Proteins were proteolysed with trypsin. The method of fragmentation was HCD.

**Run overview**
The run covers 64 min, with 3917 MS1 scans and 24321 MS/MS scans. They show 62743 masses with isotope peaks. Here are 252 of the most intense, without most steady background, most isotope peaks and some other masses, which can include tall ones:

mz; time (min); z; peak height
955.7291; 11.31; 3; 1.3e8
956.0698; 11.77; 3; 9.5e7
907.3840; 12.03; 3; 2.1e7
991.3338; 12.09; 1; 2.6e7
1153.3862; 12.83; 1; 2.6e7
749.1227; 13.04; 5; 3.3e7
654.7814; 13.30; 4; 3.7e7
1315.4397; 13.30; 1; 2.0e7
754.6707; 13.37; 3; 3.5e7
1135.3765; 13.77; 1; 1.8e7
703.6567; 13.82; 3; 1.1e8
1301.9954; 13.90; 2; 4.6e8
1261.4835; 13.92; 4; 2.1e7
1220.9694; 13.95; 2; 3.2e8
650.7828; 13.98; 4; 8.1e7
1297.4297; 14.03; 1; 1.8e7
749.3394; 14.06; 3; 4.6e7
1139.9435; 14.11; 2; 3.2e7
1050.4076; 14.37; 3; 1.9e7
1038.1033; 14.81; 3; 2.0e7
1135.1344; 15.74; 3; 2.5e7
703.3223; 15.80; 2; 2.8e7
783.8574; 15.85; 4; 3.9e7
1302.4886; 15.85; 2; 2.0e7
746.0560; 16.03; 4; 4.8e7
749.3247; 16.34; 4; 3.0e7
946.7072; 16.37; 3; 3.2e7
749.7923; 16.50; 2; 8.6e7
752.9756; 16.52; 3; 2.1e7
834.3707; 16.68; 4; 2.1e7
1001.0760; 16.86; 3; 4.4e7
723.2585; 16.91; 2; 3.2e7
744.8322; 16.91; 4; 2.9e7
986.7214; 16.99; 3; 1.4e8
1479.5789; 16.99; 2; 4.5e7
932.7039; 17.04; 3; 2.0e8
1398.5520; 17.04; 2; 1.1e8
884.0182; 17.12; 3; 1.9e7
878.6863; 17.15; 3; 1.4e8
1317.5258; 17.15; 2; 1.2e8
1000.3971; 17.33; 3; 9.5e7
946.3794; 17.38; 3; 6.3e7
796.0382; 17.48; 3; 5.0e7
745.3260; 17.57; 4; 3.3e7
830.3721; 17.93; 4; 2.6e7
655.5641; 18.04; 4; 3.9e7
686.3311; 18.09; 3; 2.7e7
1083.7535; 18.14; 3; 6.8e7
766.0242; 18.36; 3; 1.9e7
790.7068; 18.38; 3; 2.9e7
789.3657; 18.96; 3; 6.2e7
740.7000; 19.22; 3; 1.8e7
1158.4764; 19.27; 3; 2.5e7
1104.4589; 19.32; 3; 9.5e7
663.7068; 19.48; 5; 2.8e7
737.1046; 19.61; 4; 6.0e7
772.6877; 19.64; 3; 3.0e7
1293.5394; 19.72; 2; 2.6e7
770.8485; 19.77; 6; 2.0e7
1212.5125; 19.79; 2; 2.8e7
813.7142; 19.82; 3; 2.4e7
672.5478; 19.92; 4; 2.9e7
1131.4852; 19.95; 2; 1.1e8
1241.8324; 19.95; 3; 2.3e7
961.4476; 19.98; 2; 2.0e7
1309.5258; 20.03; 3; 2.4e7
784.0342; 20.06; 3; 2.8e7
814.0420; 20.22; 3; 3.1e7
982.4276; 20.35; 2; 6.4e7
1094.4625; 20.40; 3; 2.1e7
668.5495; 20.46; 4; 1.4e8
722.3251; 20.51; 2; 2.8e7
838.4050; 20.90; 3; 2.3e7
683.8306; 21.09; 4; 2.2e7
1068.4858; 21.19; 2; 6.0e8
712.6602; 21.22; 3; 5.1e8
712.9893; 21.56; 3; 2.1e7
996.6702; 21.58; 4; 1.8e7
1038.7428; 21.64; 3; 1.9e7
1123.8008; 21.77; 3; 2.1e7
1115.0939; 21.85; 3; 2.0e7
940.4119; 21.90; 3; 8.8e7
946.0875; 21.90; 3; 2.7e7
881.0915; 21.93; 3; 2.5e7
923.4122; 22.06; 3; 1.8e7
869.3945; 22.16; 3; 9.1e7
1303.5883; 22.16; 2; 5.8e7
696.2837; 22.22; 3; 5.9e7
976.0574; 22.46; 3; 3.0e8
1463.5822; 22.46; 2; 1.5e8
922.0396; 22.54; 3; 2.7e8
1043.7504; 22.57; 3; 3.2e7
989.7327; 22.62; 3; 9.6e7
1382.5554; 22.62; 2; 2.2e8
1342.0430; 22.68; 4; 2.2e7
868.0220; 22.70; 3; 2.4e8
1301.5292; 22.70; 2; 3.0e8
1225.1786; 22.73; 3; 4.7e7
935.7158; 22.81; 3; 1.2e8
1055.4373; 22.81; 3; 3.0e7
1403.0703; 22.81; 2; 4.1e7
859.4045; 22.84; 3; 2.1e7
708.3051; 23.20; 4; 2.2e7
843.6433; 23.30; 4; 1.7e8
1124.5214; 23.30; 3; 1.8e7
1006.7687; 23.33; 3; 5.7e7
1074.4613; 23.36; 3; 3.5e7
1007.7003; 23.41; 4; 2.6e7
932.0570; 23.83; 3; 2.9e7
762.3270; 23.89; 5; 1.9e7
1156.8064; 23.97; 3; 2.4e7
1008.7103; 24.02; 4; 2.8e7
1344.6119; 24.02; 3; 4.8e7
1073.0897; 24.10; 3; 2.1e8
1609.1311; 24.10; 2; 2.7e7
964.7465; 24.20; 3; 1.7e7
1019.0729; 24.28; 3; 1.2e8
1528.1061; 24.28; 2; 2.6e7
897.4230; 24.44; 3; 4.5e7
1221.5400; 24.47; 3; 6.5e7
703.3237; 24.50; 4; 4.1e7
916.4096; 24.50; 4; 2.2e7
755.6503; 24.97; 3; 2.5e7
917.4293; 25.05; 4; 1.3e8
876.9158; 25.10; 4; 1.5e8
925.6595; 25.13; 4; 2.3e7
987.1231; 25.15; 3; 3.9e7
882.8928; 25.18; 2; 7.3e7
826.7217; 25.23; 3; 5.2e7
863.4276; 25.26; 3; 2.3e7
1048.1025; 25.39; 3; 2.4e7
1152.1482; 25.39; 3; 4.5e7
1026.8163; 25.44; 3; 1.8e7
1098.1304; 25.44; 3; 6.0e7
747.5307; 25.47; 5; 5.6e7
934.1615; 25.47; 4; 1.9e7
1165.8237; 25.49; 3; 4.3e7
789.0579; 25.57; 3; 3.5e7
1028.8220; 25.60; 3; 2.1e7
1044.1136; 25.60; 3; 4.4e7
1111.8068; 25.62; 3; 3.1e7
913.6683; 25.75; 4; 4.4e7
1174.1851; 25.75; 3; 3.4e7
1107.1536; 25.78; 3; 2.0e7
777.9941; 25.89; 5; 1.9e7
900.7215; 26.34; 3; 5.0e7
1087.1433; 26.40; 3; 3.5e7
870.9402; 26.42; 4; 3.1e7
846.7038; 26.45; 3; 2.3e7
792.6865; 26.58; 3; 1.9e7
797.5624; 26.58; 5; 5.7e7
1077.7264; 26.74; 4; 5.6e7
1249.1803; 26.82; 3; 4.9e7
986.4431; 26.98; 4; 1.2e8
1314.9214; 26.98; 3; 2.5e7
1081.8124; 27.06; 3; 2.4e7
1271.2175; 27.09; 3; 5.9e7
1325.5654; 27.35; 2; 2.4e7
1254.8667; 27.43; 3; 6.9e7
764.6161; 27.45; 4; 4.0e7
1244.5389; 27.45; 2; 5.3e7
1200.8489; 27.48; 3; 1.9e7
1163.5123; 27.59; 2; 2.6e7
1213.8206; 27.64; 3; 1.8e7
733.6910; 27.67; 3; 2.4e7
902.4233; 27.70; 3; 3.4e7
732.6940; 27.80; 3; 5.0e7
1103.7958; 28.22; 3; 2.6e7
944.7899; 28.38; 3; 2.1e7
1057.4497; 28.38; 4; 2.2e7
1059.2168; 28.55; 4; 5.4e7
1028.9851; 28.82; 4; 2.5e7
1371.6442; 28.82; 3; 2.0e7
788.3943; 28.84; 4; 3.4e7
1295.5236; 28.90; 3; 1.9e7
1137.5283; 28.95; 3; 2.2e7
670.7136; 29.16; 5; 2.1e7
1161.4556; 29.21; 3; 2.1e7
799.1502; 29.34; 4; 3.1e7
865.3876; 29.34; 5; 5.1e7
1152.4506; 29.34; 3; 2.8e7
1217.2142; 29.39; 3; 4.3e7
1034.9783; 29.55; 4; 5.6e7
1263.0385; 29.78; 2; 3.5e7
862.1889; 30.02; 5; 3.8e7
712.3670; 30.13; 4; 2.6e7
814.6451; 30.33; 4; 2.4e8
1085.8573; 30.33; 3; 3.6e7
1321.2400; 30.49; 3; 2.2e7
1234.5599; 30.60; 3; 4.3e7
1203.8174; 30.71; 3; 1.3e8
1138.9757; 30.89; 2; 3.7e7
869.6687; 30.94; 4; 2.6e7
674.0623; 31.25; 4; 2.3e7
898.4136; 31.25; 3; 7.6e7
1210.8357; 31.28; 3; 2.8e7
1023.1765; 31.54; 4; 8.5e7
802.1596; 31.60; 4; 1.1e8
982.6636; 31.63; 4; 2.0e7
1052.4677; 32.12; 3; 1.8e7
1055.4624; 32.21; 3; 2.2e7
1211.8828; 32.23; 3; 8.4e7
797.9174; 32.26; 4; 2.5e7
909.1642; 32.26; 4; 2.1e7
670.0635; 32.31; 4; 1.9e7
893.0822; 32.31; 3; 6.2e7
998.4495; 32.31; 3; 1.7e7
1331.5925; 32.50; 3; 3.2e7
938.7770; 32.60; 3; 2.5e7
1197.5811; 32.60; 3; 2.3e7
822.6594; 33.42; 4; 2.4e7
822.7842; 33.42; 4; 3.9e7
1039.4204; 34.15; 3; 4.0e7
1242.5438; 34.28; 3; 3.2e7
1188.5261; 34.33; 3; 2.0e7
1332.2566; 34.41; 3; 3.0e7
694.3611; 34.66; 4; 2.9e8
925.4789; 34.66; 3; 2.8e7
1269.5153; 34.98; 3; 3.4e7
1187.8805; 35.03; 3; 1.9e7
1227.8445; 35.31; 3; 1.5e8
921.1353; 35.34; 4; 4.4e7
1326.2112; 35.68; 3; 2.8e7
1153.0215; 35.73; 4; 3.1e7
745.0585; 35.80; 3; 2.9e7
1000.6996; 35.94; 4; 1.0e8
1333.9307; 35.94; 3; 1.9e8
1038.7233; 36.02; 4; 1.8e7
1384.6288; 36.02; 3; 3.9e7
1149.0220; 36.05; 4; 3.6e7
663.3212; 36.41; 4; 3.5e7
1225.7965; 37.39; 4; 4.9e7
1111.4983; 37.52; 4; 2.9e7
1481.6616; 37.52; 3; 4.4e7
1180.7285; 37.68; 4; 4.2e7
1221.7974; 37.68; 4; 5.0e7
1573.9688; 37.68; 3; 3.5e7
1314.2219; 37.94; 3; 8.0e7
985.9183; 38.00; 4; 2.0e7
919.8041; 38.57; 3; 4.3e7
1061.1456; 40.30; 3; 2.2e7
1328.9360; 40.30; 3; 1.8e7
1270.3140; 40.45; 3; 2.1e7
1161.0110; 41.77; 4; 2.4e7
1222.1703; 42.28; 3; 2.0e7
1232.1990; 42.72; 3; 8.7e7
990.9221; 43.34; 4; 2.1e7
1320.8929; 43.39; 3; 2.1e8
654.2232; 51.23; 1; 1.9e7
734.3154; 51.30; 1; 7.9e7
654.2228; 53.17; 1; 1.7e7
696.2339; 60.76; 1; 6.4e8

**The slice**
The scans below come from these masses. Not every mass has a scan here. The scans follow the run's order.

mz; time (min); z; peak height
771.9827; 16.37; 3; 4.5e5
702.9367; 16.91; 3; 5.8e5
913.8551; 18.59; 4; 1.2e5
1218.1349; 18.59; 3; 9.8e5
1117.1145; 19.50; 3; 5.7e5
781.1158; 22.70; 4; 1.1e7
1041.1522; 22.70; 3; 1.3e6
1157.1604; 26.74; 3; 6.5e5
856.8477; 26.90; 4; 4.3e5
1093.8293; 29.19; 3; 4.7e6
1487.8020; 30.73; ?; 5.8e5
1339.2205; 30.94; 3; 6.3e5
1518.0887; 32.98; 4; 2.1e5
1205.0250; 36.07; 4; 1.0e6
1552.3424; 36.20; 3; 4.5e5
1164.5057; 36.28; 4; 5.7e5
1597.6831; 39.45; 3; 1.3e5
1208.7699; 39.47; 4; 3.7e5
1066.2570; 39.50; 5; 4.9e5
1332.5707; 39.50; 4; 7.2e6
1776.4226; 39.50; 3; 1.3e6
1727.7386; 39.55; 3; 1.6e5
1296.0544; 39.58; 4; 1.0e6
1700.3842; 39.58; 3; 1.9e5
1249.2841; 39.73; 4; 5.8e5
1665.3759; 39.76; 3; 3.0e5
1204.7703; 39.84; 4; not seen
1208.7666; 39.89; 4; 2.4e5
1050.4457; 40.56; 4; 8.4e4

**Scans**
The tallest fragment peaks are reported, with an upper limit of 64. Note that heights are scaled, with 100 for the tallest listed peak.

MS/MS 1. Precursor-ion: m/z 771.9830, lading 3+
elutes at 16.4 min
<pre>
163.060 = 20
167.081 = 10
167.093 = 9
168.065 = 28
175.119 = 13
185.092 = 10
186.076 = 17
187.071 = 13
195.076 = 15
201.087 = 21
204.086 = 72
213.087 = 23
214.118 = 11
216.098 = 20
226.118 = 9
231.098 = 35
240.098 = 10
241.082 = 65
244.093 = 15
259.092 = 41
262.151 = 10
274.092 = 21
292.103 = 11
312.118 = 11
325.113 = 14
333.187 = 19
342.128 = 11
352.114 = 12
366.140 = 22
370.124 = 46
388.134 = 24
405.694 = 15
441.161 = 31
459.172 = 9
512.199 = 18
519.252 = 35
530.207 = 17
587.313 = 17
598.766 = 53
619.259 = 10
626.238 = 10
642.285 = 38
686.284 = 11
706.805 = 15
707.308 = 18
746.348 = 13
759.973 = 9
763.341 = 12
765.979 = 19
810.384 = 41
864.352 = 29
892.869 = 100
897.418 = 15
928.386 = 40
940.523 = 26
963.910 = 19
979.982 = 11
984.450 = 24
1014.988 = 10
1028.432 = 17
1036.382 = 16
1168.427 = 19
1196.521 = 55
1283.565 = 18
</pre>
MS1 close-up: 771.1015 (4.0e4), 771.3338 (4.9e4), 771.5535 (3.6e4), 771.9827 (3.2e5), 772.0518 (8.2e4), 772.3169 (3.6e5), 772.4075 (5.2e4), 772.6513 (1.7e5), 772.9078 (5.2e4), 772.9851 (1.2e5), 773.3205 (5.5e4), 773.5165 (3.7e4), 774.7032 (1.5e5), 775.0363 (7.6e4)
Ranked matches:
#1 EEEAAGGEEESPDSSPH[Carbamidomethyl]GEASR	65%
#2 EEEAAGGEEESPDSSPHGE[Carbamidomethyl]ASR	5%
Localization is not certain.
Fragment ions (best match):
internal SP-H2O: 167.08
y1: 175.12
internal SP: 185.09
internal GE: 187.07
internal EA: 201.09
internal PD: 213.09
a2: 231.10
b2-H2O: 241.08
internal GGE: 244.09
b2: 259.09
y2: 262.15
y3: 333.19
b3-H2O: 370.12
b3: 388.13
y7++: 405.69
b4-H2O: 441.16
b4: 459.17
b5-H2O: 512.20
y5: 519.25
b5: 530.21
y11++: 598.77
b7-H2O: 626.24
y12++: 642.29
y13++: 706.81
y13++ isotope: 707.31
precursor-H2O+++: 765.98
y7: 810.38
y16++: 864.35
y17++: 892.87
y8: 897.42
y18++: 928.39
y19++: 963.91
y9: 984.45
y20++: 1028.43
y11: 1196.52
y12: 1283.57

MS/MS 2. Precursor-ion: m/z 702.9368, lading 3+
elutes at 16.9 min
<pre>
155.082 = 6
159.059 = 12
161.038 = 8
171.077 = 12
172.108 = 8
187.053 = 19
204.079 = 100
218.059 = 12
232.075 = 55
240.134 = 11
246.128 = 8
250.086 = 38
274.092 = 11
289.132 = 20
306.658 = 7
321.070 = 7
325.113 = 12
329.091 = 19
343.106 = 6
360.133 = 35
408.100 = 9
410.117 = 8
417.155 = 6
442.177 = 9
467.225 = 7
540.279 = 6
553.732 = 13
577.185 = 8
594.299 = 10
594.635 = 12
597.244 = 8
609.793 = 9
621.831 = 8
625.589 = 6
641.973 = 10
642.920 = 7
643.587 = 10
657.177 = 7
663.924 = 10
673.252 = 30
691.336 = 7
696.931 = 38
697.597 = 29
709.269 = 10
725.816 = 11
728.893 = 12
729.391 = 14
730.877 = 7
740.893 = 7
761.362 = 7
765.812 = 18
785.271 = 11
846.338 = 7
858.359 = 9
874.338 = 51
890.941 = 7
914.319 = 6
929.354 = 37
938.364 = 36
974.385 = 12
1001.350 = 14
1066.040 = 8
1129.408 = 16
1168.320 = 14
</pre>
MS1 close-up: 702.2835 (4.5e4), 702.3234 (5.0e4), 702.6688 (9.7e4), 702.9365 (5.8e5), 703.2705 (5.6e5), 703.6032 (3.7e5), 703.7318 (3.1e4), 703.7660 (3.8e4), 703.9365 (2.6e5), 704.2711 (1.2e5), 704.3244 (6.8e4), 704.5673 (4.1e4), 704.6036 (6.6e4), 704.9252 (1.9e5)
Ranked matches:
#1 C[Carbamidomethyl]AQGC[Carbamidomethyl]IC[Carbamidomethyl]KGASEKC[Carbamidomethyl]SC[Carbamidomethyl]C[Carbamidomethyl]A	99%
Fragment ions:
a2: 204.08
internal GC[Carbamidomethyl]: 218.06
b2: 232.08
y2: 250.09
internal C[Carbamidomethyl]K: 289.13
internal C[Carbamidomethyl]C[Carbamidomethyl]: 321.07
b3-NH3: 343.11
b3: 360.13
internal C[Carbamidomethyl]SC[Carbamidomethyl]: 408.10
y3: 410.12
b4: 417.16
b10++: 553.73
b5: 577.19
b11++: 597.24
y5: 657.18
precursor-H2O+++: 696.93
y12++: 709.27
b13++: 725.82
y13++: 765.81
y6: 785.27
y15++: 874.34
y7: 914.32
b16++: 929.35
y16++: 938.36
y8: 1001.35
y10: 1129.41

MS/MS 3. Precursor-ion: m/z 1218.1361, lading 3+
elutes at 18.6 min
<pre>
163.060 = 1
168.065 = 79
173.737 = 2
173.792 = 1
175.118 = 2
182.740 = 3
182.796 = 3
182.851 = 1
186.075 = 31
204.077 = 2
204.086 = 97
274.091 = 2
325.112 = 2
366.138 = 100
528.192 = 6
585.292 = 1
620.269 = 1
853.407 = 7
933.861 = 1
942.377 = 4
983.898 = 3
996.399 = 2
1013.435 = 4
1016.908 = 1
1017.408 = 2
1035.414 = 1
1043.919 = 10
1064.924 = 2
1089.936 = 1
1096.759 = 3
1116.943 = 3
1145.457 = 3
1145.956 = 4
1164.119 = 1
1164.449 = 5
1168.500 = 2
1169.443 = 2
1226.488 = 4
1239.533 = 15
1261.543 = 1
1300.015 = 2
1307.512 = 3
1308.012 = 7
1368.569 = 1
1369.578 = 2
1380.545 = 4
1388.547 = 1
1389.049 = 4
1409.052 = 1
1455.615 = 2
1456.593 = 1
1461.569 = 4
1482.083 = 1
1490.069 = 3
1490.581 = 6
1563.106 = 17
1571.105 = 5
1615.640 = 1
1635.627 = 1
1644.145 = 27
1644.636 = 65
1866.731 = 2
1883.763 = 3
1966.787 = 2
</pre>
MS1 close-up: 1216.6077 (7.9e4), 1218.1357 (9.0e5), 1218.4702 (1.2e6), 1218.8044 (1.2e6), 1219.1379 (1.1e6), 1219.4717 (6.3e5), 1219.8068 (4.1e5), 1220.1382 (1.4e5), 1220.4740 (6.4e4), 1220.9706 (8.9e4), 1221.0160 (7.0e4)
Ranked matches:
#1 GPN[Glycan:HexNAc4Hex5Fuc1]C[Carbamidomethyl]SEPEC[Carbamidomethyl]PGNC[Carbamidomethyl]HLR	90%
Fragment ions:
HexNAc-2H2O oxonium: 168.07
y1: 175.12
HexNAc-H2O oxonium: 186.08
HexNAc oxonium: 204.09
HexHexNAc oxonium: 366.14
Hex2HexNAc oxonium: 528.19
y4: 585.29
y10++: 620.27
y7: 853.41
Y0++: 942.38
y8-NH3: 996.40
y8: 1013.44
Y1++: 1043.92
Y1+Fuc++: 1116.94
Y2++: 1145.46
Y2++ isotope: 1145.96
Y3++: 1226.49
y10: 1239.53
Y4++: 1307.51
Y4++ isotope: 1308.01
y11: 1368.57
y11 isotope: 1369.58
Y5++: 1388.55
Y5++ isotope: 1389.05
y12: 1455.62
y13: 1615.64
Y0: 1883.76

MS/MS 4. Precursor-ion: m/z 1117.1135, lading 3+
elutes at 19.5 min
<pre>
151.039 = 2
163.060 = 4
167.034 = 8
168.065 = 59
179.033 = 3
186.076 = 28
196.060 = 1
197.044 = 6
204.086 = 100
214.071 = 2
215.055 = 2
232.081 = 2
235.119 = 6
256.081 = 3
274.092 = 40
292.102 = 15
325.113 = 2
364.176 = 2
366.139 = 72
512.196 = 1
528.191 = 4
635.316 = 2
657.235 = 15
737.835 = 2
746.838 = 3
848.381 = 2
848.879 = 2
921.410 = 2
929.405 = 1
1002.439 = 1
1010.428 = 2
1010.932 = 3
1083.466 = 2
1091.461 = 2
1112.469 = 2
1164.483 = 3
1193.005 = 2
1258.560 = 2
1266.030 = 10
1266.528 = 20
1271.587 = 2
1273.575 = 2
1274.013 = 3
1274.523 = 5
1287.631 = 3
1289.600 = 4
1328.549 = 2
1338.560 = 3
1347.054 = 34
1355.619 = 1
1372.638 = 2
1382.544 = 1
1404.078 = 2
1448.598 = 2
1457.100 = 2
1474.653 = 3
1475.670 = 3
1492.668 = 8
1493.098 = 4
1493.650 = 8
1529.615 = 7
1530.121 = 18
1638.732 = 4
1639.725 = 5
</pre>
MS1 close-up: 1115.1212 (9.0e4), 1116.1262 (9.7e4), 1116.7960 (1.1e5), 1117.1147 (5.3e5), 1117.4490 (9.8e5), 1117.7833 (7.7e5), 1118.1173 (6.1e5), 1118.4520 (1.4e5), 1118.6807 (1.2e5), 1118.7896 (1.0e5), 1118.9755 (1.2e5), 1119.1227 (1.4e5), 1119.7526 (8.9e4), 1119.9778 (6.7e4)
Ranked matches:
#1 HPFTGDN[Glycan:HexNAc4Hex5Fuc1NeuAc1]C[Carbamidomethyl]TIK	90%
Fragment ions:
HexNAc-2H2O oxonium: 168.07
HexNAc-H2O oxonium: 186.08
HexNAc oxonium: 204.09
b2: 235.12
NeuAc-H2O oxonium: 274.09
NeuAc oxonium: 292.10
b3-H2O: 364.18
HexHexNAc oxonium: 366.14
HexHexNAcFuc oxonium: 512.20
Hex2HexNAc oxonium: 528.19
y5: 635.32
HexHexNAcNeuAc oxonium: 657.24
Y1++: 746.84
Y2++: 848.38
Y2++ isotope: 848.88
Y2+Fuc++: 921.41
Y3++: 929.41
Y4++: 1010.43
Y4++ isotope: 1010.93
Y5++: 1091.46
Y0: 1289.60
Y1: 1492.67
Y1+Fuc: 1638.73
Y1+Fuc isotope: 1639.73

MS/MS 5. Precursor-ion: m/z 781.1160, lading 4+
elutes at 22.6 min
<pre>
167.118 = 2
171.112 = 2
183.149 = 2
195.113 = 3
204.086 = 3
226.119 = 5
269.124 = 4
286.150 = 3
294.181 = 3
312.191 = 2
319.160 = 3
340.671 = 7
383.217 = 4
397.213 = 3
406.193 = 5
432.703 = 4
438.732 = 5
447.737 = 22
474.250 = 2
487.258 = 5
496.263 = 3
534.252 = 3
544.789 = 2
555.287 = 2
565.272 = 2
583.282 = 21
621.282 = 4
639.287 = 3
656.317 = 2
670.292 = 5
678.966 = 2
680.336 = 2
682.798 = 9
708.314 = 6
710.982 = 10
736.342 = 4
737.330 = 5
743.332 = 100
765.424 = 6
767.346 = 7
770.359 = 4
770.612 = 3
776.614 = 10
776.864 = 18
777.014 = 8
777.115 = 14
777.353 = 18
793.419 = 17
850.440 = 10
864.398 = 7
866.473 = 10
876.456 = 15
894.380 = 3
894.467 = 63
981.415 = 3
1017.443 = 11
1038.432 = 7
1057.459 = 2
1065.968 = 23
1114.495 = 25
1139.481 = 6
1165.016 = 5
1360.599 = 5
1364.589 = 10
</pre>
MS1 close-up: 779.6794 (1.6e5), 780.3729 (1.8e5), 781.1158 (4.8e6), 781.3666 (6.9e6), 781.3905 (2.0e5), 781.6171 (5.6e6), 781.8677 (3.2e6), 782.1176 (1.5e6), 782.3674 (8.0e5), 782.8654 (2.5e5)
Ranked matches:
#1 ERPAEPLTPPPSYGHQPQTGSGESSGASGDK	99%
Fragment ions:
internal PP-CO: 167.12
internal PP: 195.11
internal QP: 226.12
b2-NH3: 269.12
b2: 286.15
internal PLT-H2O: 294.18
internal PLT: 312.19
y3: 319.16
b6++: 340.67
b7++: 397.21
y4: 406.19
b8-H2O++: 438.73
b8++: 447.74
b9-H2O++: 487.26
b9++: 496.26
y6: 534.25
b10++: 544.79
a5: 555.29
b5-H2O: 565.27
b5: 583.28
y7: 621.28
internal PPSYGH: 639.29
internal PSYGHQ: 670.29
b6: 680.34
y15++: 682.80
y8: 708.31
y22+++: 710.98
y23+++: 743.33
a7: 765.42
precursor-H2O++++: 776.61
precursor-NH3++++: 776.86
y24+++: 777.01
precursor-NH3++++ isotope: 777.12
y24+++ isotope: 777.35
b7: 793.42
a8: 866.47
b8-H2O: 876.46
y10: 894.38
b8: 894.47
y11: 981.42
y21++: 1017.44
y12: 1038.43
y22-NH3++: 1057.46
y22++: 1065.97
y23++: 1114.50
y13: 1139.48
y24++: 1165.02
y15: 1364.59

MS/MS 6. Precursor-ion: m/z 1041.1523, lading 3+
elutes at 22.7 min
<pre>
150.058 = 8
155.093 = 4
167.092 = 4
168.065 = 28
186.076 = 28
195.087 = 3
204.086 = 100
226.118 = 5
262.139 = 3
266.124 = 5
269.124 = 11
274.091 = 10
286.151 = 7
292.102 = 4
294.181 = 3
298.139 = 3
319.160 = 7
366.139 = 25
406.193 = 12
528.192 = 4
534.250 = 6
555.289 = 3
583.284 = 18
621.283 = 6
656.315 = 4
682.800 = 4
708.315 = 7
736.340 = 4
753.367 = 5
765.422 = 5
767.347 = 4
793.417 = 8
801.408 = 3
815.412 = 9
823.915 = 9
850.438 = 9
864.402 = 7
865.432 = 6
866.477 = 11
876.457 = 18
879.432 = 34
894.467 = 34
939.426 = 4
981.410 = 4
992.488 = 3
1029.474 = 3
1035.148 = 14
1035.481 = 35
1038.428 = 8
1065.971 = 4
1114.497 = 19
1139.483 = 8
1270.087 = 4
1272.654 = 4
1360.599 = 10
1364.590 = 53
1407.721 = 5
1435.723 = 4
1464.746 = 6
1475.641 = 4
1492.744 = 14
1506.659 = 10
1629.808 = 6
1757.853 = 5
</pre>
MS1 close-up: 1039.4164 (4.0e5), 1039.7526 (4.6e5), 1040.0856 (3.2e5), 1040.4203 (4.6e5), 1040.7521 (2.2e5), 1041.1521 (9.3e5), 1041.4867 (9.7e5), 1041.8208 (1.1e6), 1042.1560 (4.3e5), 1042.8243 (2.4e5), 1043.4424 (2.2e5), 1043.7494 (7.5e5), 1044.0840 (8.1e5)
The same neutral mass as scan 5, in a different charge state and at about the same time. Recurring here: that scan's y8, y11, y12, y13, y15, y15++, y22++ and y23++.
Ranked matches:
#1 ERPAEPLTPPPSYGHQPQTGSGESSGASGDK	99%
Fragment ions:
y4-NH3++: 195.09
internal QP: 226.12
y2: 262.14
internal HQ: 266.12
b2-NH3: 269.12
b2: 286.15
internal PAE: 298.14
y3: 319.16
y4: 406.19
y6: 534.25
a5: 555.29
b5: 583.28
y7: 621.28
y15++: 682.80
y8: 708.32
a7: 765.42
b7: 793.42
b15++: 815.41
a8: 866.48
b8-H2O: 876.46
b16++: 879.43
b8: 894.47
y11: 981.41
precursor-H2O+++: 1035.15
precursor-NH3+++: 1035.48
y12: 1038.43
y22++: 1065.97
y23++: 1114.50
y13: 1139.48
y26++: 1270.09
b12: 1272.65
y15: 1364.59
a13: 1407.72
b13: 1435.72
a14: 1464.75
b14: 1492.74
b15: 1629.81
b16: 1757.85

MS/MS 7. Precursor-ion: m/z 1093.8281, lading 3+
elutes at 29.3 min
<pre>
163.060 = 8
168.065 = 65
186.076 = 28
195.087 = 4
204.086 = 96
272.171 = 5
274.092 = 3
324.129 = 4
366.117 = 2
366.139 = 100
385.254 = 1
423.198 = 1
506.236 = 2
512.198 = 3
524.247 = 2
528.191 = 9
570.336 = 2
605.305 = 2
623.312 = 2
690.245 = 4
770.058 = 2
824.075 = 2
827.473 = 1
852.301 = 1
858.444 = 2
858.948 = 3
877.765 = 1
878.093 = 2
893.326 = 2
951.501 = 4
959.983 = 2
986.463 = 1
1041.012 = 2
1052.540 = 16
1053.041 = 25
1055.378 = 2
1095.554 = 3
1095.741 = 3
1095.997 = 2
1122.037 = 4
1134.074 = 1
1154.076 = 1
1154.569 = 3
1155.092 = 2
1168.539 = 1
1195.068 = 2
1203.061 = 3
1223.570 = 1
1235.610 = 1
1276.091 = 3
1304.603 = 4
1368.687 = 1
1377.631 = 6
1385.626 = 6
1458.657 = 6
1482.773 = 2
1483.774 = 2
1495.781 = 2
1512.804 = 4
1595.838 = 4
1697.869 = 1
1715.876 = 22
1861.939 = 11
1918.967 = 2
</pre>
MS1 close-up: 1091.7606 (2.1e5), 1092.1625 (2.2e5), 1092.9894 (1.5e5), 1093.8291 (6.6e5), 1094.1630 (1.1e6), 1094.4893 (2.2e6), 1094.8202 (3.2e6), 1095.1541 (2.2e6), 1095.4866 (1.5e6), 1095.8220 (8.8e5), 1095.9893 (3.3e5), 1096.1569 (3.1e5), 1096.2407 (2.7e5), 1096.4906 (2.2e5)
Ranked matches:
#1 GHEVTVLTSSASTLVNASK plus an N-glycan near 1378 Da; its composition is open	90%
Fragment ions:
HexNAc-2H2O oxonium: 168.07
HexNAc-H2O oxonium: 186.08
b2: 195.09
HexNAc oxonium: 204.09
b3: 324.13
HexHexNAc oxonium: 366.14
b4: 423.20
b5-H2O: 506.24
b5: 524.25
Hex2HexNAc oxonium: 528.19
b6-H2O: 605.31
b6: 623.31
Y4+++: 877.77
Y4+++ isotope: 878.09
Y1++: 1052.54
Y1++ isotope: 1053.04
Y2++: 1154.08
Y2++ isotope: 1154.57
b15: 1482.77
b15 isotope: 1483.77

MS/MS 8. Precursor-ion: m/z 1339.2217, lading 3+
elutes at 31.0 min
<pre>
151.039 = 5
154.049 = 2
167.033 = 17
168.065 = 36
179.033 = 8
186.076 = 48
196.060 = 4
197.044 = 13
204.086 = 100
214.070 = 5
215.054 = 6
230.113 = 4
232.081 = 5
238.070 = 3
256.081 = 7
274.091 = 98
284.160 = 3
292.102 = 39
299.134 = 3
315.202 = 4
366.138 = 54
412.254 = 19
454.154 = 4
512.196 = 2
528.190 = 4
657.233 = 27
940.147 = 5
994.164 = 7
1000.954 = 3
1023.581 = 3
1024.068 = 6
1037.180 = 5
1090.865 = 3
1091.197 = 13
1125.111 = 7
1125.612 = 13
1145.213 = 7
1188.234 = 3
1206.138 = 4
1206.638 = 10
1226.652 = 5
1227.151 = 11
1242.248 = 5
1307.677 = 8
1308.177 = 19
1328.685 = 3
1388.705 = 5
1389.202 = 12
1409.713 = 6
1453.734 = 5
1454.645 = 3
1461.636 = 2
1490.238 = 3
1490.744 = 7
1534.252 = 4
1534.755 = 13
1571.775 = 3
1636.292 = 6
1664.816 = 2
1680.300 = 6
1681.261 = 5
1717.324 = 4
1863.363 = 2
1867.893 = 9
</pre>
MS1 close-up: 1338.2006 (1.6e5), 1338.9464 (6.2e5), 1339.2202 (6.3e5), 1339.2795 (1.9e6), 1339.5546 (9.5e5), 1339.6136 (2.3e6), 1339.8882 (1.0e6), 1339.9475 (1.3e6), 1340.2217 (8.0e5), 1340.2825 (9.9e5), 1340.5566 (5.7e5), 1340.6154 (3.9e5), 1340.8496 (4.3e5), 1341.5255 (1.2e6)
Ranked matches: unassigned

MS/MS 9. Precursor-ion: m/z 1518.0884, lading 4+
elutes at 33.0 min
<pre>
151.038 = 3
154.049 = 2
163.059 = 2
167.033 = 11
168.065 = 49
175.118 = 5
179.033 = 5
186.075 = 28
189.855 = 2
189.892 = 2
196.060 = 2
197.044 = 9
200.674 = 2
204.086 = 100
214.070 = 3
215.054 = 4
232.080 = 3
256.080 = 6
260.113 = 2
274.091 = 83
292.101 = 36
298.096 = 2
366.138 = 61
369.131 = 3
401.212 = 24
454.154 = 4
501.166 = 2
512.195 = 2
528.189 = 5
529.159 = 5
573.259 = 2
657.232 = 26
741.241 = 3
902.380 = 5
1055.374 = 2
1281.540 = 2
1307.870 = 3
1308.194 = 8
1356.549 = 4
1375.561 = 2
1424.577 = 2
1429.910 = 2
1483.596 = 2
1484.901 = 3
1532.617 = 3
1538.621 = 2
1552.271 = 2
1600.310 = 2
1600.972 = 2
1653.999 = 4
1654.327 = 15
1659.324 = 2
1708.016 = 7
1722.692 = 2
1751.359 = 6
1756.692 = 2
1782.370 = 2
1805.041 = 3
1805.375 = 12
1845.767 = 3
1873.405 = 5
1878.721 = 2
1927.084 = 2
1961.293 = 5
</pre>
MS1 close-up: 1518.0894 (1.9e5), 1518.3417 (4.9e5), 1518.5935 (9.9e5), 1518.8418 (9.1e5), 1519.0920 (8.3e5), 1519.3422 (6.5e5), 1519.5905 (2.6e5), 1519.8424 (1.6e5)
Ranked matches:
#1 AC[Carbamidomethyl]HC[Carbamidomethyl]PDAGGELIC[Carbamidomethyl]YQLPGC[Carbamidomethyl]HGN[Glycan:HexNAc4Hex5Fuc1NeuAc2]FSDAEEGDPER	90%
Fragment ions:
HexNAc-2H2O oxonium: 168.07
y1: 175.12
HexNAc-H2O oxonium: 186.08
HexNAc oxonium: 204.09
b4-H2O++: 256.08
NeuAc-H2O oxonium: 274.09
NeuAc oxonium: 292.10
internal C[Carbamidomethyl]H: 298.10
HexHexNAc oxonium: 366.14
b3: 369.13
y3: 401.21
a4: 501.17
HexHexNAcFuc oxonium: 512.20
Hex2HexNAc oxonium: 528.19
b4: 529.16
y5: 573.26
HexHexNAcNeuAc oxonium: 657.23
b6: 741.24
y8: 902.38
b10: 1055.37
b12: 1281.54
Y1+++: 1307.87
Y1+++ isotope: 1308.19
Y1+Fuc+++: 1356.55
Y2+++: 1375.56
Y4+++: 1483.60
y28-NH3++: 1538.62
b16: 1845.77
Y1++: 1961.29

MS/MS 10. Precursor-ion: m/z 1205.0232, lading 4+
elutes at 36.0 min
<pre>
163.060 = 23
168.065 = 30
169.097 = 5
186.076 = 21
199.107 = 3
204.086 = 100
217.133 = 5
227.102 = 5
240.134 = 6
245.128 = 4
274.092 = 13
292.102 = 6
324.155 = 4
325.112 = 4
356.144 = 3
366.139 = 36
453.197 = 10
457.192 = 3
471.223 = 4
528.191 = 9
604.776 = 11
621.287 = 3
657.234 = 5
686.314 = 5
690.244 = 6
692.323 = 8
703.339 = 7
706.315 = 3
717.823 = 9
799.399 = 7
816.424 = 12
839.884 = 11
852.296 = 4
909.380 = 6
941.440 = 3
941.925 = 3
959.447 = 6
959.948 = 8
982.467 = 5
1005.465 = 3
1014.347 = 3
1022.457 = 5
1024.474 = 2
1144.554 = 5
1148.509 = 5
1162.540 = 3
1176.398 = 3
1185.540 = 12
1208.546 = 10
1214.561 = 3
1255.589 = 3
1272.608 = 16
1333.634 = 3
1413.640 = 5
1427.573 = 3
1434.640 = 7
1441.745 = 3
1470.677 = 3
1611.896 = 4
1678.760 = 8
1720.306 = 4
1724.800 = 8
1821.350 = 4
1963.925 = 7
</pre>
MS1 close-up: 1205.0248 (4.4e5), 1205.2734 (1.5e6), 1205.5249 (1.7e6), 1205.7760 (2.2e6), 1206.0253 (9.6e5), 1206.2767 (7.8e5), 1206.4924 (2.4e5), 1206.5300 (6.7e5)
Ranked matches: unidentified

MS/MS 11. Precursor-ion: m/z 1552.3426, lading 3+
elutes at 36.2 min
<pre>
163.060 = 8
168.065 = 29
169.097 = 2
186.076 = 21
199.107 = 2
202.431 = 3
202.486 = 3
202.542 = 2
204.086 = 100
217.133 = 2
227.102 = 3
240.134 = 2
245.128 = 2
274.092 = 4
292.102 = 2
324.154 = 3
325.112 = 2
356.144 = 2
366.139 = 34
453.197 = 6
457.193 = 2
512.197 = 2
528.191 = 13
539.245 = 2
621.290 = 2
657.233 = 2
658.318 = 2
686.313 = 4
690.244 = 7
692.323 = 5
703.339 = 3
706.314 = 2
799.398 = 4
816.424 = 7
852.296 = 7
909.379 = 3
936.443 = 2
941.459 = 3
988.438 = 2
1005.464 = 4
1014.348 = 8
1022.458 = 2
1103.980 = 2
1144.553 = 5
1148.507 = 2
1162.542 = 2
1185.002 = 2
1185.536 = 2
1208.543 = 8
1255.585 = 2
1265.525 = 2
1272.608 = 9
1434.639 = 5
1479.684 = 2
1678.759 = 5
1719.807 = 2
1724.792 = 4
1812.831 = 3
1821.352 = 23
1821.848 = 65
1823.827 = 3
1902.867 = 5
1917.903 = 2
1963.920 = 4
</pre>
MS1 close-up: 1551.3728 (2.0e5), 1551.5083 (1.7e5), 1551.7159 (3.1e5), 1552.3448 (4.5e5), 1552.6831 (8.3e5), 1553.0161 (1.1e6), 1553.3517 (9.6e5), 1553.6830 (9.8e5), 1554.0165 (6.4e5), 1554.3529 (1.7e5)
Ranked matches:
#1 FLDNGGVLPTEEPPEEPAAPFPEPPANSTM[Oxidation]GSK, glycosylated (about 1216 Da of glycan, composition uncertain)	90%
Fragment ions:
HexNAc-2H2O oxonium: 168.07
internal PA: 169.10
HexNAc-H2O oxonium: 186.08
internal PT: 199.11
HexNAc oxonium: 204.09
internal PF-CO: 217.13
internal EP: 227.10
internal PAA: 240.13
internal PF: 245.13
internal EPP: 324.15
internal EEP: 356.14
HexHexNAc oxonium: 366.14
internal EEPP: 453.20
internal PTEE: 457.19
Hex2HexNAc oxonium: 528.19
y5: 539.25
internal PPEEPA: 621.29
b7-NH3: 686.31
b7: 703.34
b8-NH3: 799.40
b8: 816.42
y10-CH4SO: 941.46
y10-NH3: 988.44
y10: 1005.46
b12-NH3: 1255.59
b12: 1272.61
Y0++: 1719.81
b16: 1724.79
Y1++: 1821.35
b17: 1821.85
b19: 1963.92

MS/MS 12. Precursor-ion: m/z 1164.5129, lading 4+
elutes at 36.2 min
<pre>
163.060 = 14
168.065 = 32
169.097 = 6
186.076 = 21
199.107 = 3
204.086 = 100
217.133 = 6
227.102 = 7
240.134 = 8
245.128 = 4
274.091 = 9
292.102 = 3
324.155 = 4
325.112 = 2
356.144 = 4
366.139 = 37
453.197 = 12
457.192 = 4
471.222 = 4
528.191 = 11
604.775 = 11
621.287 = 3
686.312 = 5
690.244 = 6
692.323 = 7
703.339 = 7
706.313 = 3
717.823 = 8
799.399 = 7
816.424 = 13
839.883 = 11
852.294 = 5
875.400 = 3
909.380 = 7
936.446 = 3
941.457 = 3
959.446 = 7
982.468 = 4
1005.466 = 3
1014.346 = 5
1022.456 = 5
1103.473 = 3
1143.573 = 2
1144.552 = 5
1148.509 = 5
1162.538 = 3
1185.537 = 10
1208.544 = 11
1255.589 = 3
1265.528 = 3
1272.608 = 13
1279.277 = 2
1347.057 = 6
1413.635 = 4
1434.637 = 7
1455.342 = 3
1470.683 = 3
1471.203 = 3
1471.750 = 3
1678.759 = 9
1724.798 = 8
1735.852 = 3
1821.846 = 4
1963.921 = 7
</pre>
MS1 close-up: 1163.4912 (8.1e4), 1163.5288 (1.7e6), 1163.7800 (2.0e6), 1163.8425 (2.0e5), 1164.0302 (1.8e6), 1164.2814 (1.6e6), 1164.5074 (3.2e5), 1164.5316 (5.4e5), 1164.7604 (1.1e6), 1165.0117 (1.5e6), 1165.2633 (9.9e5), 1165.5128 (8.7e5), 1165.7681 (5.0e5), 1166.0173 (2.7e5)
Ranked matches: unknown

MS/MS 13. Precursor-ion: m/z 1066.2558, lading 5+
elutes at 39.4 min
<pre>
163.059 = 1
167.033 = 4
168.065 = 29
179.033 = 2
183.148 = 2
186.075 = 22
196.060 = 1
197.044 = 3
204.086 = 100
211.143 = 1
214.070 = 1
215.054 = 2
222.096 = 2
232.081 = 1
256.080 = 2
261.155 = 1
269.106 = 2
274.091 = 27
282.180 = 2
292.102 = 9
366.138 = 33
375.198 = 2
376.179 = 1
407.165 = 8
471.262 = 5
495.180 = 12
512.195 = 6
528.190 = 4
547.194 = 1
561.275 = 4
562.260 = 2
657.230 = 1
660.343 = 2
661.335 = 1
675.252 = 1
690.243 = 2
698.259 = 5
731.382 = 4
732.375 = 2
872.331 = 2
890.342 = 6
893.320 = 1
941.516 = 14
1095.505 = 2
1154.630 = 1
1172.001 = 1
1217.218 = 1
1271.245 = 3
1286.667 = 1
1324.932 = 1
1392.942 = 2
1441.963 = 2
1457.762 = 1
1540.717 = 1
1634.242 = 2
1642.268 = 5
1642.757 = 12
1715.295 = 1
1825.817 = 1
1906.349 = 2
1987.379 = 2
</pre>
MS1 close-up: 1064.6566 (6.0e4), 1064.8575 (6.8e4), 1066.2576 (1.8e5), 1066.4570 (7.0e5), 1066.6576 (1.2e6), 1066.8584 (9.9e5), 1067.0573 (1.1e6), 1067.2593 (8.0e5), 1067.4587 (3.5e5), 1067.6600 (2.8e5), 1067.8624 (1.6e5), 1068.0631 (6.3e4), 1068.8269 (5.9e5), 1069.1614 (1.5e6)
Ranked matches:
#1 MHYDQSQPPYYNVTAMNVPIAVWNGGK with an N-glycan of about 2247 Da, composition not settled	90%
Fragment ions:
HexNAc-2H2O oxonium: 168.07
internal PI-CO: 183.15
HexNAc-H2O oxonium: 186.08
HexNAc oxonium: 204.09
internal PI: 211.14
y3: 261.16
b2: 269.11
NeuAc-H2O oxonium: 274.09
internal PIA: 282.18
NeuAc oxonium: 292.10
HexHexNAc oxonium: 366.14
y4: 375.20
y9++: 471.26
HexHexNAcFuc oxonium: 512.20
Hex2HexNAc oxonium: 528.19
b4: 547.19
y5: 561.28
HexHexNAcNeuAc oxonium: 657.23
y6: 660.34
b5: 675.25
y7: 731.38
b7-H2O: 872.33
b7: 890.34
y9: 941.52
y11: 1154.63
y14: 1457.76
Y0++: 1540.72
Y1++: 1642.27
Y1++ isotope: 1642.76
Y1+Fuc++: 1715.30

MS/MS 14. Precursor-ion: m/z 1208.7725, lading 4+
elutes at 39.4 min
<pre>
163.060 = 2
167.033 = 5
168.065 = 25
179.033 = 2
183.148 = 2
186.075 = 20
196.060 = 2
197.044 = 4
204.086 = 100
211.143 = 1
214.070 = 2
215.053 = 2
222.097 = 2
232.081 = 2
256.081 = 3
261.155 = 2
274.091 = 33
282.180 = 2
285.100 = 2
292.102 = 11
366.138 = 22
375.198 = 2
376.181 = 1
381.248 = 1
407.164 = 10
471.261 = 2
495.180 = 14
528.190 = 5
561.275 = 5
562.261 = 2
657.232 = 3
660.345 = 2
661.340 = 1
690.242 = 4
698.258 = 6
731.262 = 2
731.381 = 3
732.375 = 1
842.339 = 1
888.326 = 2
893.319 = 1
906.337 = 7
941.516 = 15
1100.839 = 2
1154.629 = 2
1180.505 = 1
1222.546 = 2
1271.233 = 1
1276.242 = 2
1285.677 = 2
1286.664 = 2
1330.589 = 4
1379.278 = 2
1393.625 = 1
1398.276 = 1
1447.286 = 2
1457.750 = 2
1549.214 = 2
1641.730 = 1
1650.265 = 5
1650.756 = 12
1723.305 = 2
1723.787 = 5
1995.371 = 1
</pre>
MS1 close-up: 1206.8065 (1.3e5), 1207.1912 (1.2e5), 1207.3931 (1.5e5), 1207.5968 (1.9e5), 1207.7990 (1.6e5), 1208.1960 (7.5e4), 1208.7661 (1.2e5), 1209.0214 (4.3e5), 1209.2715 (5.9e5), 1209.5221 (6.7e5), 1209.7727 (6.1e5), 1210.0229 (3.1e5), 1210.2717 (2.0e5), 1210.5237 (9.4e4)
Ranked matches:
#1 M[Oxidation]HYDQSQPPYYN[Glycan:HexNAc4Hex3Fuc1NeuAc1]VTAMNVPIAVWNGGK	90%
Fragment ions:
HexNAc-2H2O oxonium: 168.07
internal PI-CO: 183.15
HexNAc-H2O oxonium: 186.08
HexNAc oxonium: 204.09
internal PI: 211.14
y3: 261.16
NeuAc-H2O oxonium: 274.09
internal PIA: 282.18
b2: 285.10
NeuAc oxonium: 292.10
HexHexNAc oxonium: 366.14
y4: 375.20
internal VPIA: 381.25
y9++: 471.26
Hex2HexNAc oxonium: 528.19
y5: 561.28
HexHexNAcNeuAc oxonium: 657.23
y6: 660.35
y7: 731.38
b7-CH4SO: 842.34
b7-H2O: 888.33
b7: 906.34
y9: 941.52
y11: 1154.63
Y4+++: 1276.24
y12: 1285.68
y14: 1457.75
Y1++: 1650.27
Y1++ isotope: 1650.76

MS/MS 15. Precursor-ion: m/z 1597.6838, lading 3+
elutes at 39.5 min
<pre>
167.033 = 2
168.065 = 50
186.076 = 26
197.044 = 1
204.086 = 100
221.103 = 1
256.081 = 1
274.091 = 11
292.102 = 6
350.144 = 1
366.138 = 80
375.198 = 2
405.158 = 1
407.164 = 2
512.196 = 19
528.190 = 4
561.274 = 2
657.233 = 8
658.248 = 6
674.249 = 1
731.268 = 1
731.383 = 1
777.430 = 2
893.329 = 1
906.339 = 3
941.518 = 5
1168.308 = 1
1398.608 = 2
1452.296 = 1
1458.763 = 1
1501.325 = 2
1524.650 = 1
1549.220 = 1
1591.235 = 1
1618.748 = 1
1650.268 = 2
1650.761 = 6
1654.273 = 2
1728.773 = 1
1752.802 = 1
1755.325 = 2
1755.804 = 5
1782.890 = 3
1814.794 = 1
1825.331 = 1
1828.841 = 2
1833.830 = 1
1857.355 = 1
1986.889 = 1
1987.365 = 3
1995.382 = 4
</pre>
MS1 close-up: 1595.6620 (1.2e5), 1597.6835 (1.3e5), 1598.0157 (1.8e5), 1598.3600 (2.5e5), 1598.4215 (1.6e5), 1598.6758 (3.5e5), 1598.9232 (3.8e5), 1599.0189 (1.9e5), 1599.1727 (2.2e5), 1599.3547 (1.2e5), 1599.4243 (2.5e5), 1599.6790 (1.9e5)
Ranked matches: not identified

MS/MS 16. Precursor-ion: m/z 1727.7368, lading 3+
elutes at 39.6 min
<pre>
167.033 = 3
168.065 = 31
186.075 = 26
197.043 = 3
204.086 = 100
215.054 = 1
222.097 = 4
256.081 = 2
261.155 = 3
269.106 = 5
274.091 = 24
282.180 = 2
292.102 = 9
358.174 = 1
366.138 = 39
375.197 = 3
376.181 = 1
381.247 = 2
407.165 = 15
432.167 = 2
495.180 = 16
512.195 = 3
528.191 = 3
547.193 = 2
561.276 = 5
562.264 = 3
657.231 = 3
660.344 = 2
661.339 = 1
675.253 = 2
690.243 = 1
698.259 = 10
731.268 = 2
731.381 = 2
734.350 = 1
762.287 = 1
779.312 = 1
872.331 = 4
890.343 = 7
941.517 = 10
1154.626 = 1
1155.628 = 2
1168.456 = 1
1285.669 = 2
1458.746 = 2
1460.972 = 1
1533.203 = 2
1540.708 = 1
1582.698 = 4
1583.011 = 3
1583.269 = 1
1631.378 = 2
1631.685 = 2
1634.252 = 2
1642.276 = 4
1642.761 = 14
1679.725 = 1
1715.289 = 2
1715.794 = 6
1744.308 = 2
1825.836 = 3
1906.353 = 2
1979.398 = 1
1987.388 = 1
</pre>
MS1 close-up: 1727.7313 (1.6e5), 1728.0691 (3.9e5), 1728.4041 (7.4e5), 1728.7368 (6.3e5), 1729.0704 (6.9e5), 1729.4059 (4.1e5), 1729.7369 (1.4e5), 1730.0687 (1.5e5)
Ranked matches:
#1 MHYDQSQPPYYN[Glycan:HexNAc5Hex4Fuc1NeuAc1]VTAMNVPIAVWNGGK	90%
Fragment ions:
HexNAc-2H2O oxonium: 168.07
HexNAc-H2O oxonium: 186.08
HexNAc oxonium: 204.09
y3: 261.16
b2: 269.11
NeuAc-H2O oxonium: 274.09
internal PIA: 282.18
NeuAc oxonium: 292.10
y4-NH3: 358.17
HexHexNAc oxonium: 366.14
y4: 375.20
internal VPIA: 381.25
b3: 432.17
HexHexNAcFuc oxonium: 512.20
Hex2HexNAc oxonium: 528.19
b4: 547.19
y5: 561.28
HexHexNAcNeuAc oxonium: 657.23
y6: 660.34
b5: 675.25
y7: 731.38
internal PPYYNV: 734.35
b6: 762.29
b7-H2O: 872.33
b7: 890.34
y9: 941.52
y11: 1154.63
y11 isotope: 1155.63
y12: 1285.67
Y0++: 1540.71
Y1+Fuc++: 1715.29
Y1+Fuc++ isotope: 1715.79

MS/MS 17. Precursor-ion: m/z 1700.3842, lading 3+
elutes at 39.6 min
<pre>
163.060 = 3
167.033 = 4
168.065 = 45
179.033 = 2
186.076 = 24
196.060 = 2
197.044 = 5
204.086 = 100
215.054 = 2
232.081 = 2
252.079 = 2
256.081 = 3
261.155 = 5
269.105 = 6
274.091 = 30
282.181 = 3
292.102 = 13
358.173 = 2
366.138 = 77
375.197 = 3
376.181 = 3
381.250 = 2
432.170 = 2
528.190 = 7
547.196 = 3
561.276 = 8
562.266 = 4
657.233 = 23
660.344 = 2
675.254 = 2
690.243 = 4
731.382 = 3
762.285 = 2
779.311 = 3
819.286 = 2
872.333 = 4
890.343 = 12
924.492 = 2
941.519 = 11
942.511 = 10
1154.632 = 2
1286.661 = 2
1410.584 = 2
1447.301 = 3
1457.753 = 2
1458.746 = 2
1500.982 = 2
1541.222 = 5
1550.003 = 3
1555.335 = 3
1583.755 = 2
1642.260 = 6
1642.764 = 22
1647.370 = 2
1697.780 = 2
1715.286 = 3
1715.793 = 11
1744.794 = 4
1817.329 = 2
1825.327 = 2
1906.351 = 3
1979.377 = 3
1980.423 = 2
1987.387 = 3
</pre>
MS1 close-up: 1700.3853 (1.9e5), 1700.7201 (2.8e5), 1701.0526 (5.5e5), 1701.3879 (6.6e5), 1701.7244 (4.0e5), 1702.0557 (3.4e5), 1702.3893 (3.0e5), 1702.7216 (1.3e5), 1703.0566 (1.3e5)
Ranked matches:
#1 MHYDQSQPPYYN[Glycan:HexNAc3Hex6Fuc1NeuAc1]VTAMNVPIAVWNGGK	90%
Fragment ions:
HexNAc-2H2O oxonium: 168.07
HexNAc-H2O oxonium: 186.08
HexNAc oxonium: 204.09
y3: 261.16
b2: 269.11
NeuAc-H2O oxonium: 274.09
internal PIA: 282.18
NeuAc oxonium: 292.10
y4-NH3: 358.17
HexHexNAc oxonium: 366.14
y4: 375.20
internal VPIA: 381.25
b3: 432.17
Hex2HexNAc oxonium: 528.19
b4: 547.20
y5: 561.28
HexHexNAcNeuAc oxonium: 657.23
y6: 660.34
b5: 675.25
y7: 731.38
b6: 762.29
b7-H2O: 872.33
b7: 890.34
y9-NH3: 924.49
y9: 941.52
y11: 1154.63
b11: 1410.58
y14: 1457.75
y14 isotope: 1458.75
Y1++: 1642.26
Y1++ isotope: 1642.76
Y1+Fuc++: 1715.29
Y1+Fuc++ isotope: 1715.79

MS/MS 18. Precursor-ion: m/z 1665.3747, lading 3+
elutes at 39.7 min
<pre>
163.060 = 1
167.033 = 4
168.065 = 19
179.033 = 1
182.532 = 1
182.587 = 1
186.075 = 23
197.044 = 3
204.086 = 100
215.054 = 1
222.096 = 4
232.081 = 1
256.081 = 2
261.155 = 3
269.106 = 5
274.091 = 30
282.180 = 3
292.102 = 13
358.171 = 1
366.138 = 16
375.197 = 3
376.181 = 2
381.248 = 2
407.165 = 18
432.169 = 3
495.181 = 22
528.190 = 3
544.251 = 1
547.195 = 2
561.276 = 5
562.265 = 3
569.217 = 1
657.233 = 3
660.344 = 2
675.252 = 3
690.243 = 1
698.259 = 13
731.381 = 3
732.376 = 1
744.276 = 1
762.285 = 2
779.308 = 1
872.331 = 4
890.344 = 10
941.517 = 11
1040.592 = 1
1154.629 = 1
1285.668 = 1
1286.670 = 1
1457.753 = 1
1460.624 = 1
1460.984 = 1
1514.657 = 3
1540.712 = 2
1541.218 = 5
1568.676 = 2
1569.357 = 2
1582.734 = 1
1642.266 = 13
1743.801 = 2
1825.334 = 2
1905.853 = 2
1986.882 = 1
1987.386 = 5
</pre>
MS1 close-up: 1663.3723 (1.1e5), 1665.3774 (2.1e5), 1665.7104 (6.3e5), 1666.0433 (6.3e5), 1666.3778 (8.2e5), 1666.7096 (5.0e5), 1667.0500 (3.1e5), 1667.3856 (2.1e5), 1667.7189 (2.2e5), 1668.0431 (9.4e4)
Ranked matches:
#1 MHYDQSQPPYYN[Glycan:HexNAc4Hex5NeuAc1]VTAMNVPIAVWNGGK	90%
Fragment ions:
HexNAc-2H2O oxonium: 168.07
HexNAc-H2O oxonium: 186.08
HexNAc oxonium: 204.09
y3: 261.16
b2: 269.11
NeuAc-H2O oxonium: 274.09
internal PIA: 282.18
NeuAc oxonium: 292.10
y4-NH3: 358.17
HexHexNAc oxonium: 366.14
y4: 375.20
internal VPIA: 381.25
b3: 432.17
Hex2HexNAc oxonium: 528.19
y5-NH3: 544.25
b4: 547.20
y5: 561.28
HexHexNAcNeuAc oxonium: 657.23
y6: 660.34
b5: 675.25
y7: 731.38
b6-H2O: 744.28
b6: 762.29
b7-H2O: 872.33
b7: 890.34
y9: 941.52
y10: 1040.59
y11: 1154.63
y12: 1285.67
y12 isotope: 1286.67
y14: 1457.75
Y0++: 1540.71
Y0++ isotope: 1541.22
Y1++: 1642.27
Y2++: 1743.80
Y4++: 1905.85
Y5++: 1986.88
Y5++ isotope: 1987.39

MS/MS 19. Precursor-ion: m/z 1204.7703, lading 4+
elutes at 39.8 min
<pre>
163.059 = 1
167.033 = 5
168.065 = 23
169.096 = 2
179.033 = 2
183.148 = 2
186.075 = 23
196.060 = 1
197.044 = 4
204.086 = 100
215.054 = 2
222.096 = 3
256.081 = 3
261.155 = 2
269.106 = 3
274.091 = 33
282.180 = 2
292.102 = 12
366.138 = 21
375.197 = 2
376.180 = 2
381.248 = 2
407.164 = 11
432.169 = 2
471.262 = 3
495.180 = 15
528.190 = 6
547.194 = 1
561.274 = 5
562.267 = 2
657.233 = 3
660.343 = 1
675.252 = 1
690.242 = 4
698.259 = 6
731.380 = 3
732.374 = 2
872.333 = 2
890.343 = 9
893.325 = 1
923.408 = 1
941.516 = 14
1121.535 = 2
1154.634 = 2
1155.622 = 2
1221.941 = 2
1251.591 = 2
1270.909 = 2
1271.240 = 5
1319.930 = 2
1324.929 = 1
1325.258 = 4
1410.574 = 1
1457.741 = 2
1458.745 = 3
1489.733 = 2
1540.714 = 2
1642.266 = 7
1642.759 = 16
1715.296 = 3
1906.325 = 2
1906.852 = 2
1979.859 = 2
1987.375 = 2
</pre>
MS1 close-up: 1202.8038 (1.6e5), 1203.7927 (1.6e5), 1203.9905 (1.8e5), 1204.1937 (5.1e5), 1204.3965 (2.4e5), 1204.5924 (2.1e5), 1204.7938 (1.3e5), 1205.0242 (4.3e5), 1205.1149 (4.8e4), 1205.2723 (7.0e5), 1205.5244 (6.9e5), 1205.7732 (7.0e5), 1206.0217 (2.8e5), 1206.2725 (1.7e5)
Ranked matches:
#1 MHYDQSQPPYYN[Glycan:HexNAc4Hex3Fuc1NeuAc1]VTAMNVPIAVWNGGK	90%
Fragment ions:
HexNAc-2H2O oxonium: 168.07
HexNAc-H2O oxonium: 186.08
HexNAc oxonium: 204.09
y3: 261.16
b2: 269.11
NeuAc-H2O oxonium: 274.09
internal PIA: 282.18
NeuAc oxonium: 292.10
HexHexNAc oxonium: 366.14
y4: 375.20
internal VPIA: 381.25
b3: 432.17
y9++: 471.26
Hex2HexNAc oxonium: 528.19
b4: 547.19
y5: 561.27
HexHexNAcNeuAc oxonium: 657.23
y6: 660.34
b5: 675.25
y7: 731.38
b7-H2O: 872.33
b7: 890.34
y9: 941.52
y11: 1154.63
Y4+++: 1270.91
Y4+++ isotope: 1271.24
Y5+++: 1324.93
Y5+++ isotope: 1325.26
b11: 1410.57
y14: 1457.74
y14 isotope: 1458.75
Y0++: 1540.71
Y1++: 1642.27
Y1++ isotope: 1642.76
Y1+Fuc++: 1715.30

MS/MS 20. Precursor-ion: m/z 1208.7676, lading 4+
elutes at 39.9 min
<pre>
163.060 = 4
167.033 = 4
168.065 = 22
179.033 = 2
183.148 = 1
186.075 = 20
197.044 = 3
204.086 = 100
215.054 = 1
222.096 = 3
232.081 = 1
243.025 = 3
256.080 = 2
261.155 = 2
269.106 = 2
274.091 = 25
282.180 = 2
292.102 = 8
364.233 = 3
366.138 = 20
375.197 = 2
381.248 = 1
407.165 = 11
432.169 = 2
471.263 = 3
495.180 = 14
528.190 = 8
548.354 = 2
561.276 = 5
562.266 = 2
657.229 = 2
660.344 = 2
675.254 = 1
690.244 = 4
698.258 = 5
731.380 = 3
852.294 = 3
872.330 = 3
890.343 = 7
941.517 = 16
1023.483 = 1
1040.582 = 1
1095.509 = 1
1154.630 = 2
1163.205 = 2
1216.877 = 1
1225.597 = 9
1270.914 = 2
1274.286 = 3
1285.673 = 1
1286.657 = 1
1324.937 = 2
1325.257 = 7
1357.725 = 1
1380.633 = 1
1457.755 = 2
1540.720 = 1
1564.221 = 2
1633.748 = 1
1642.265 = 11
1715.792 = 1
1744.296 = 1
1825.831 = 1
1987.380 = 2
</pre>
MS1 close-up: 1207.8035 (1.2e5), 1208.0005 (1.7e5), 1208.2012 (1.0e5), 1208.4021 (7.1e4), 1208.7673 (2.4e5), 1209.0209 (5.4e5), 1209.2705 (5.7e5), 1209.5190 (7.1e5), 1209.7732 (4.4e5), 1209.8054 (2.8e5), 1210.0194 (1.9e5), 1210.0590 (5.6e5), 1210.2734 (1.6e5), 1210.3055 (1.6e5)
Ranked matches:
#1 MHYDQSQPPYYN[Glycan:HexNAc4Hex4NeuAc1]VTAMNVPIAVWNGGK	90%
Fragment ions:
HexNAc-2H2O oxonium: 168.07
HexNAc-H2O oxonium: 186.08
HexNAc oxonium: 204.09
y3: 261.16
b2: 269.11
NeuAc-H2O oxonium: 274.09
internal PIA: 282.18
NeuAc oxonium: 292.10
HexHexNAc oxonium: 366.14
y4: 375.20
internal VPIA: 381.25
b3: 432.17
y9++: 471.26
Hex2HexNAc oxonium: 528.19
y5: 561.28
HexHexNAcNeuAc oxonium: 657.23
y6: 660.34
b5: 675.25
y7: 731.38
b7-H2O: 872.33
b7: 890.34
y9: 941.52
y10: 1040.58
y11: 1154.63
Y3+++: 1216.88
y12: 1285.67
y14: 1457.76
Y0++: 1540.72
Y1++: 1642.27

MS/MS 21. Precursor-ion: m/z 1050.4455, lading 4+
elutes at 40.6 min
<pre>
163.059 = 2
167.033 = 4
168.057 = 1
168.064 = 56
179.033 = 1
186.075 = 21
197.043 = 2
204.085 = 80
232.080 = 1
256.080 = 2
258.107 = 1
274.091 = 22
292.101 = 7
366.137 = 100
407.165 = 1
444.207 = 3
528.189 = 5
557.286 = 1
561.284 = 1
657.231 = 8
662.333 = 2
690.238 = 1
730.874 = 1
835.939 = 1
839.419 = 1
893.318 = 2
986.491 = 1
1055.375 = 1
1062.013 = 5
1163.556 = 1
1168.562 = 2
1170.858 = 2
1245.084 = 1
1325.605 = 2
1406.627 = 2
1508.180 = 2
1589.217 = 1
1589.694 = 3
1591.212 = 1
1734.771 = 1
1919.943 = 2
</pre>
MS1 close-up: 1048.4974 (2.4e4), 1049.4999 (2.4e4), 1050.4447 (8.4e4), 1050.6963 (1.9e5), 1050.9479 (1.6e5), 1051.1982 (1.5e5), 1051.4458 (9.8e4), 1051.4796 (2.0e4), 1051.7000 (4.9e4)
Ranked matches: no reliable match

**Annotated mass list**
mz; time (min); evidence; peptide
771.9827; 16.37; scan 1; EEEAAGGEEESPDSSPH[Carbamidomethyl]GEASR (uncertain)
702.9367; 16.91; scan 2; C[Carbamidomethyl]AQGC[Carbamidomethyl]IC[Carbamidomethyl]KGASEKC[Carbamidomethyl]SC[Carbamidomethyl]C[Carbamidomethyl]A
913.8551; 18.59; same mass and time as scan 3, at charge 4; GPN[Glycan:HexNAc4Hex5Fuc1]C[Carbamidomethyl]SEPEC[Carbamidomethyl]PGNC[Carbamidomethyl]HLR
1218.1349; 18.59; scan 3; GPN[Glycan:HexNAc4Hex5Fuc1]C[Carbamidomethyl]SEPEC[Carbamidomethyl]PGNC[Carbamidomethyl]HLR
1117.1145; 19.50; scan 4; HPFTGDN[Glycan:HexNAc4Hex5Fuc1NeuAc1]C[Carbamidomethyl]TIK
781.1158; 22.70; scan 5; ERPAEPLTPPPSYGHQPQTGSGESSGASGDK
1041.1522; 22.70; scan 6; ERPAEPLTPPPSYGHQPQTGSGESSGASGDK
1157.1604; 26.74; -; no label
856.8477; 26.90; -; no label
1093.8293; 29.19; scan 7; GHEVTVLTSSASTLVNASK carrying about 1378 Da of N-glycan of unsettled composition
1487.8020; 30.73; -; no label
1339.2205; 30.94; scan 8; no label
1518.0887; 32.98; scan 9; AC[Carbamidomethyl]HC[Carbamidomethyl]PDAGGELIC[Carbamidomethyl]YQLPGC[Carbamidomethyl]HGN[Glycan:HexNAc4Hex5Fuc1NeuAc2]FSDAEEGDPER
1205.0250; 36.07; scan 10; no label
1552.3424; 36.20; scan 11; FLDNGGVLPTEEPPEEPAAPFPEPPANSTM[Oxidation]GSK plus an N-glycan near 1216 Da; its composition is open
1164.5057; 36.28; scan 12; no label
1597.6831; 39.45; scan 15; no label
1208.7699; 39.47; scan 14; M[Oxidation]HYDQSQPPYYN[Glycan:HexNAc4Hex3Fuc1NeuAc1]VTAMNVPIAVWNGGK
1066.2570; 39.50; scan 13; MHYDQSQPPYYNVTAMNVPIAVWNGGK plus an N-glycan near 2247 Da; its composition is open
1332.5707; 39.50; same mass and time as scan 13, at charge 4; MHYDQSQPPYYNVTAMNVPIAVWNGGK, glycosylated (about 2247 Da of glycan, composition uncertain)
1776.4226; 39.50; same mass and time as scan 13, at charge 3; MHYDQSQPPYYNVTAMNVPIAVWNGGK, glycosylated (about 2247 Da of glycan, composition uncertain)
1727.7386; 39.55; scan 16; MHYDQSQPPYYN[Glycan:HexNAc5Hex4Fuc1NeuAc1]VTAMNVPIAVWNGGK
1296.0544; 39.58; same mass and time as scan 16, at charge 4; MHYDQSQPPYYN[Glycan:HexNAc5Hex4Fuc1NeuAc1]VTAMNVPIAVWNGGK
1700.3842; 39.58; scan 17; MHYDQSQPPYYN[Glycan:HexNAc3Hex6Fuc1NeuAc1]VTAMNVPIAVWNGGK
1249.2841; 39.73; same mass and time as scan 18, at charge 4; MHYDQSQPPYYN[Glycan:HexNAc4Hex5NeuAc1]VTAMNVPIAVWNGGK
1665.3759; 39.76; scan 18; MHYDQSQPPYYN[Glycan:HexNAc4Hex5NeuAc1]VTAMNVPIAVWNGGK
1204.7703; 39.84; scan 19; MHYDQSQPPYYN[Glycan:HexNAc4Hex3Fuc1NeuAc1]VTAMNVPIAVWNGGK
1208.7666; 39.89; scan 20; MHYDQSQPPYYN[Glycan:HexNAc4Hex4NeuAc1]VTAMNVPIAVWNGGK
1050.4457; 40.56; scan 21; no label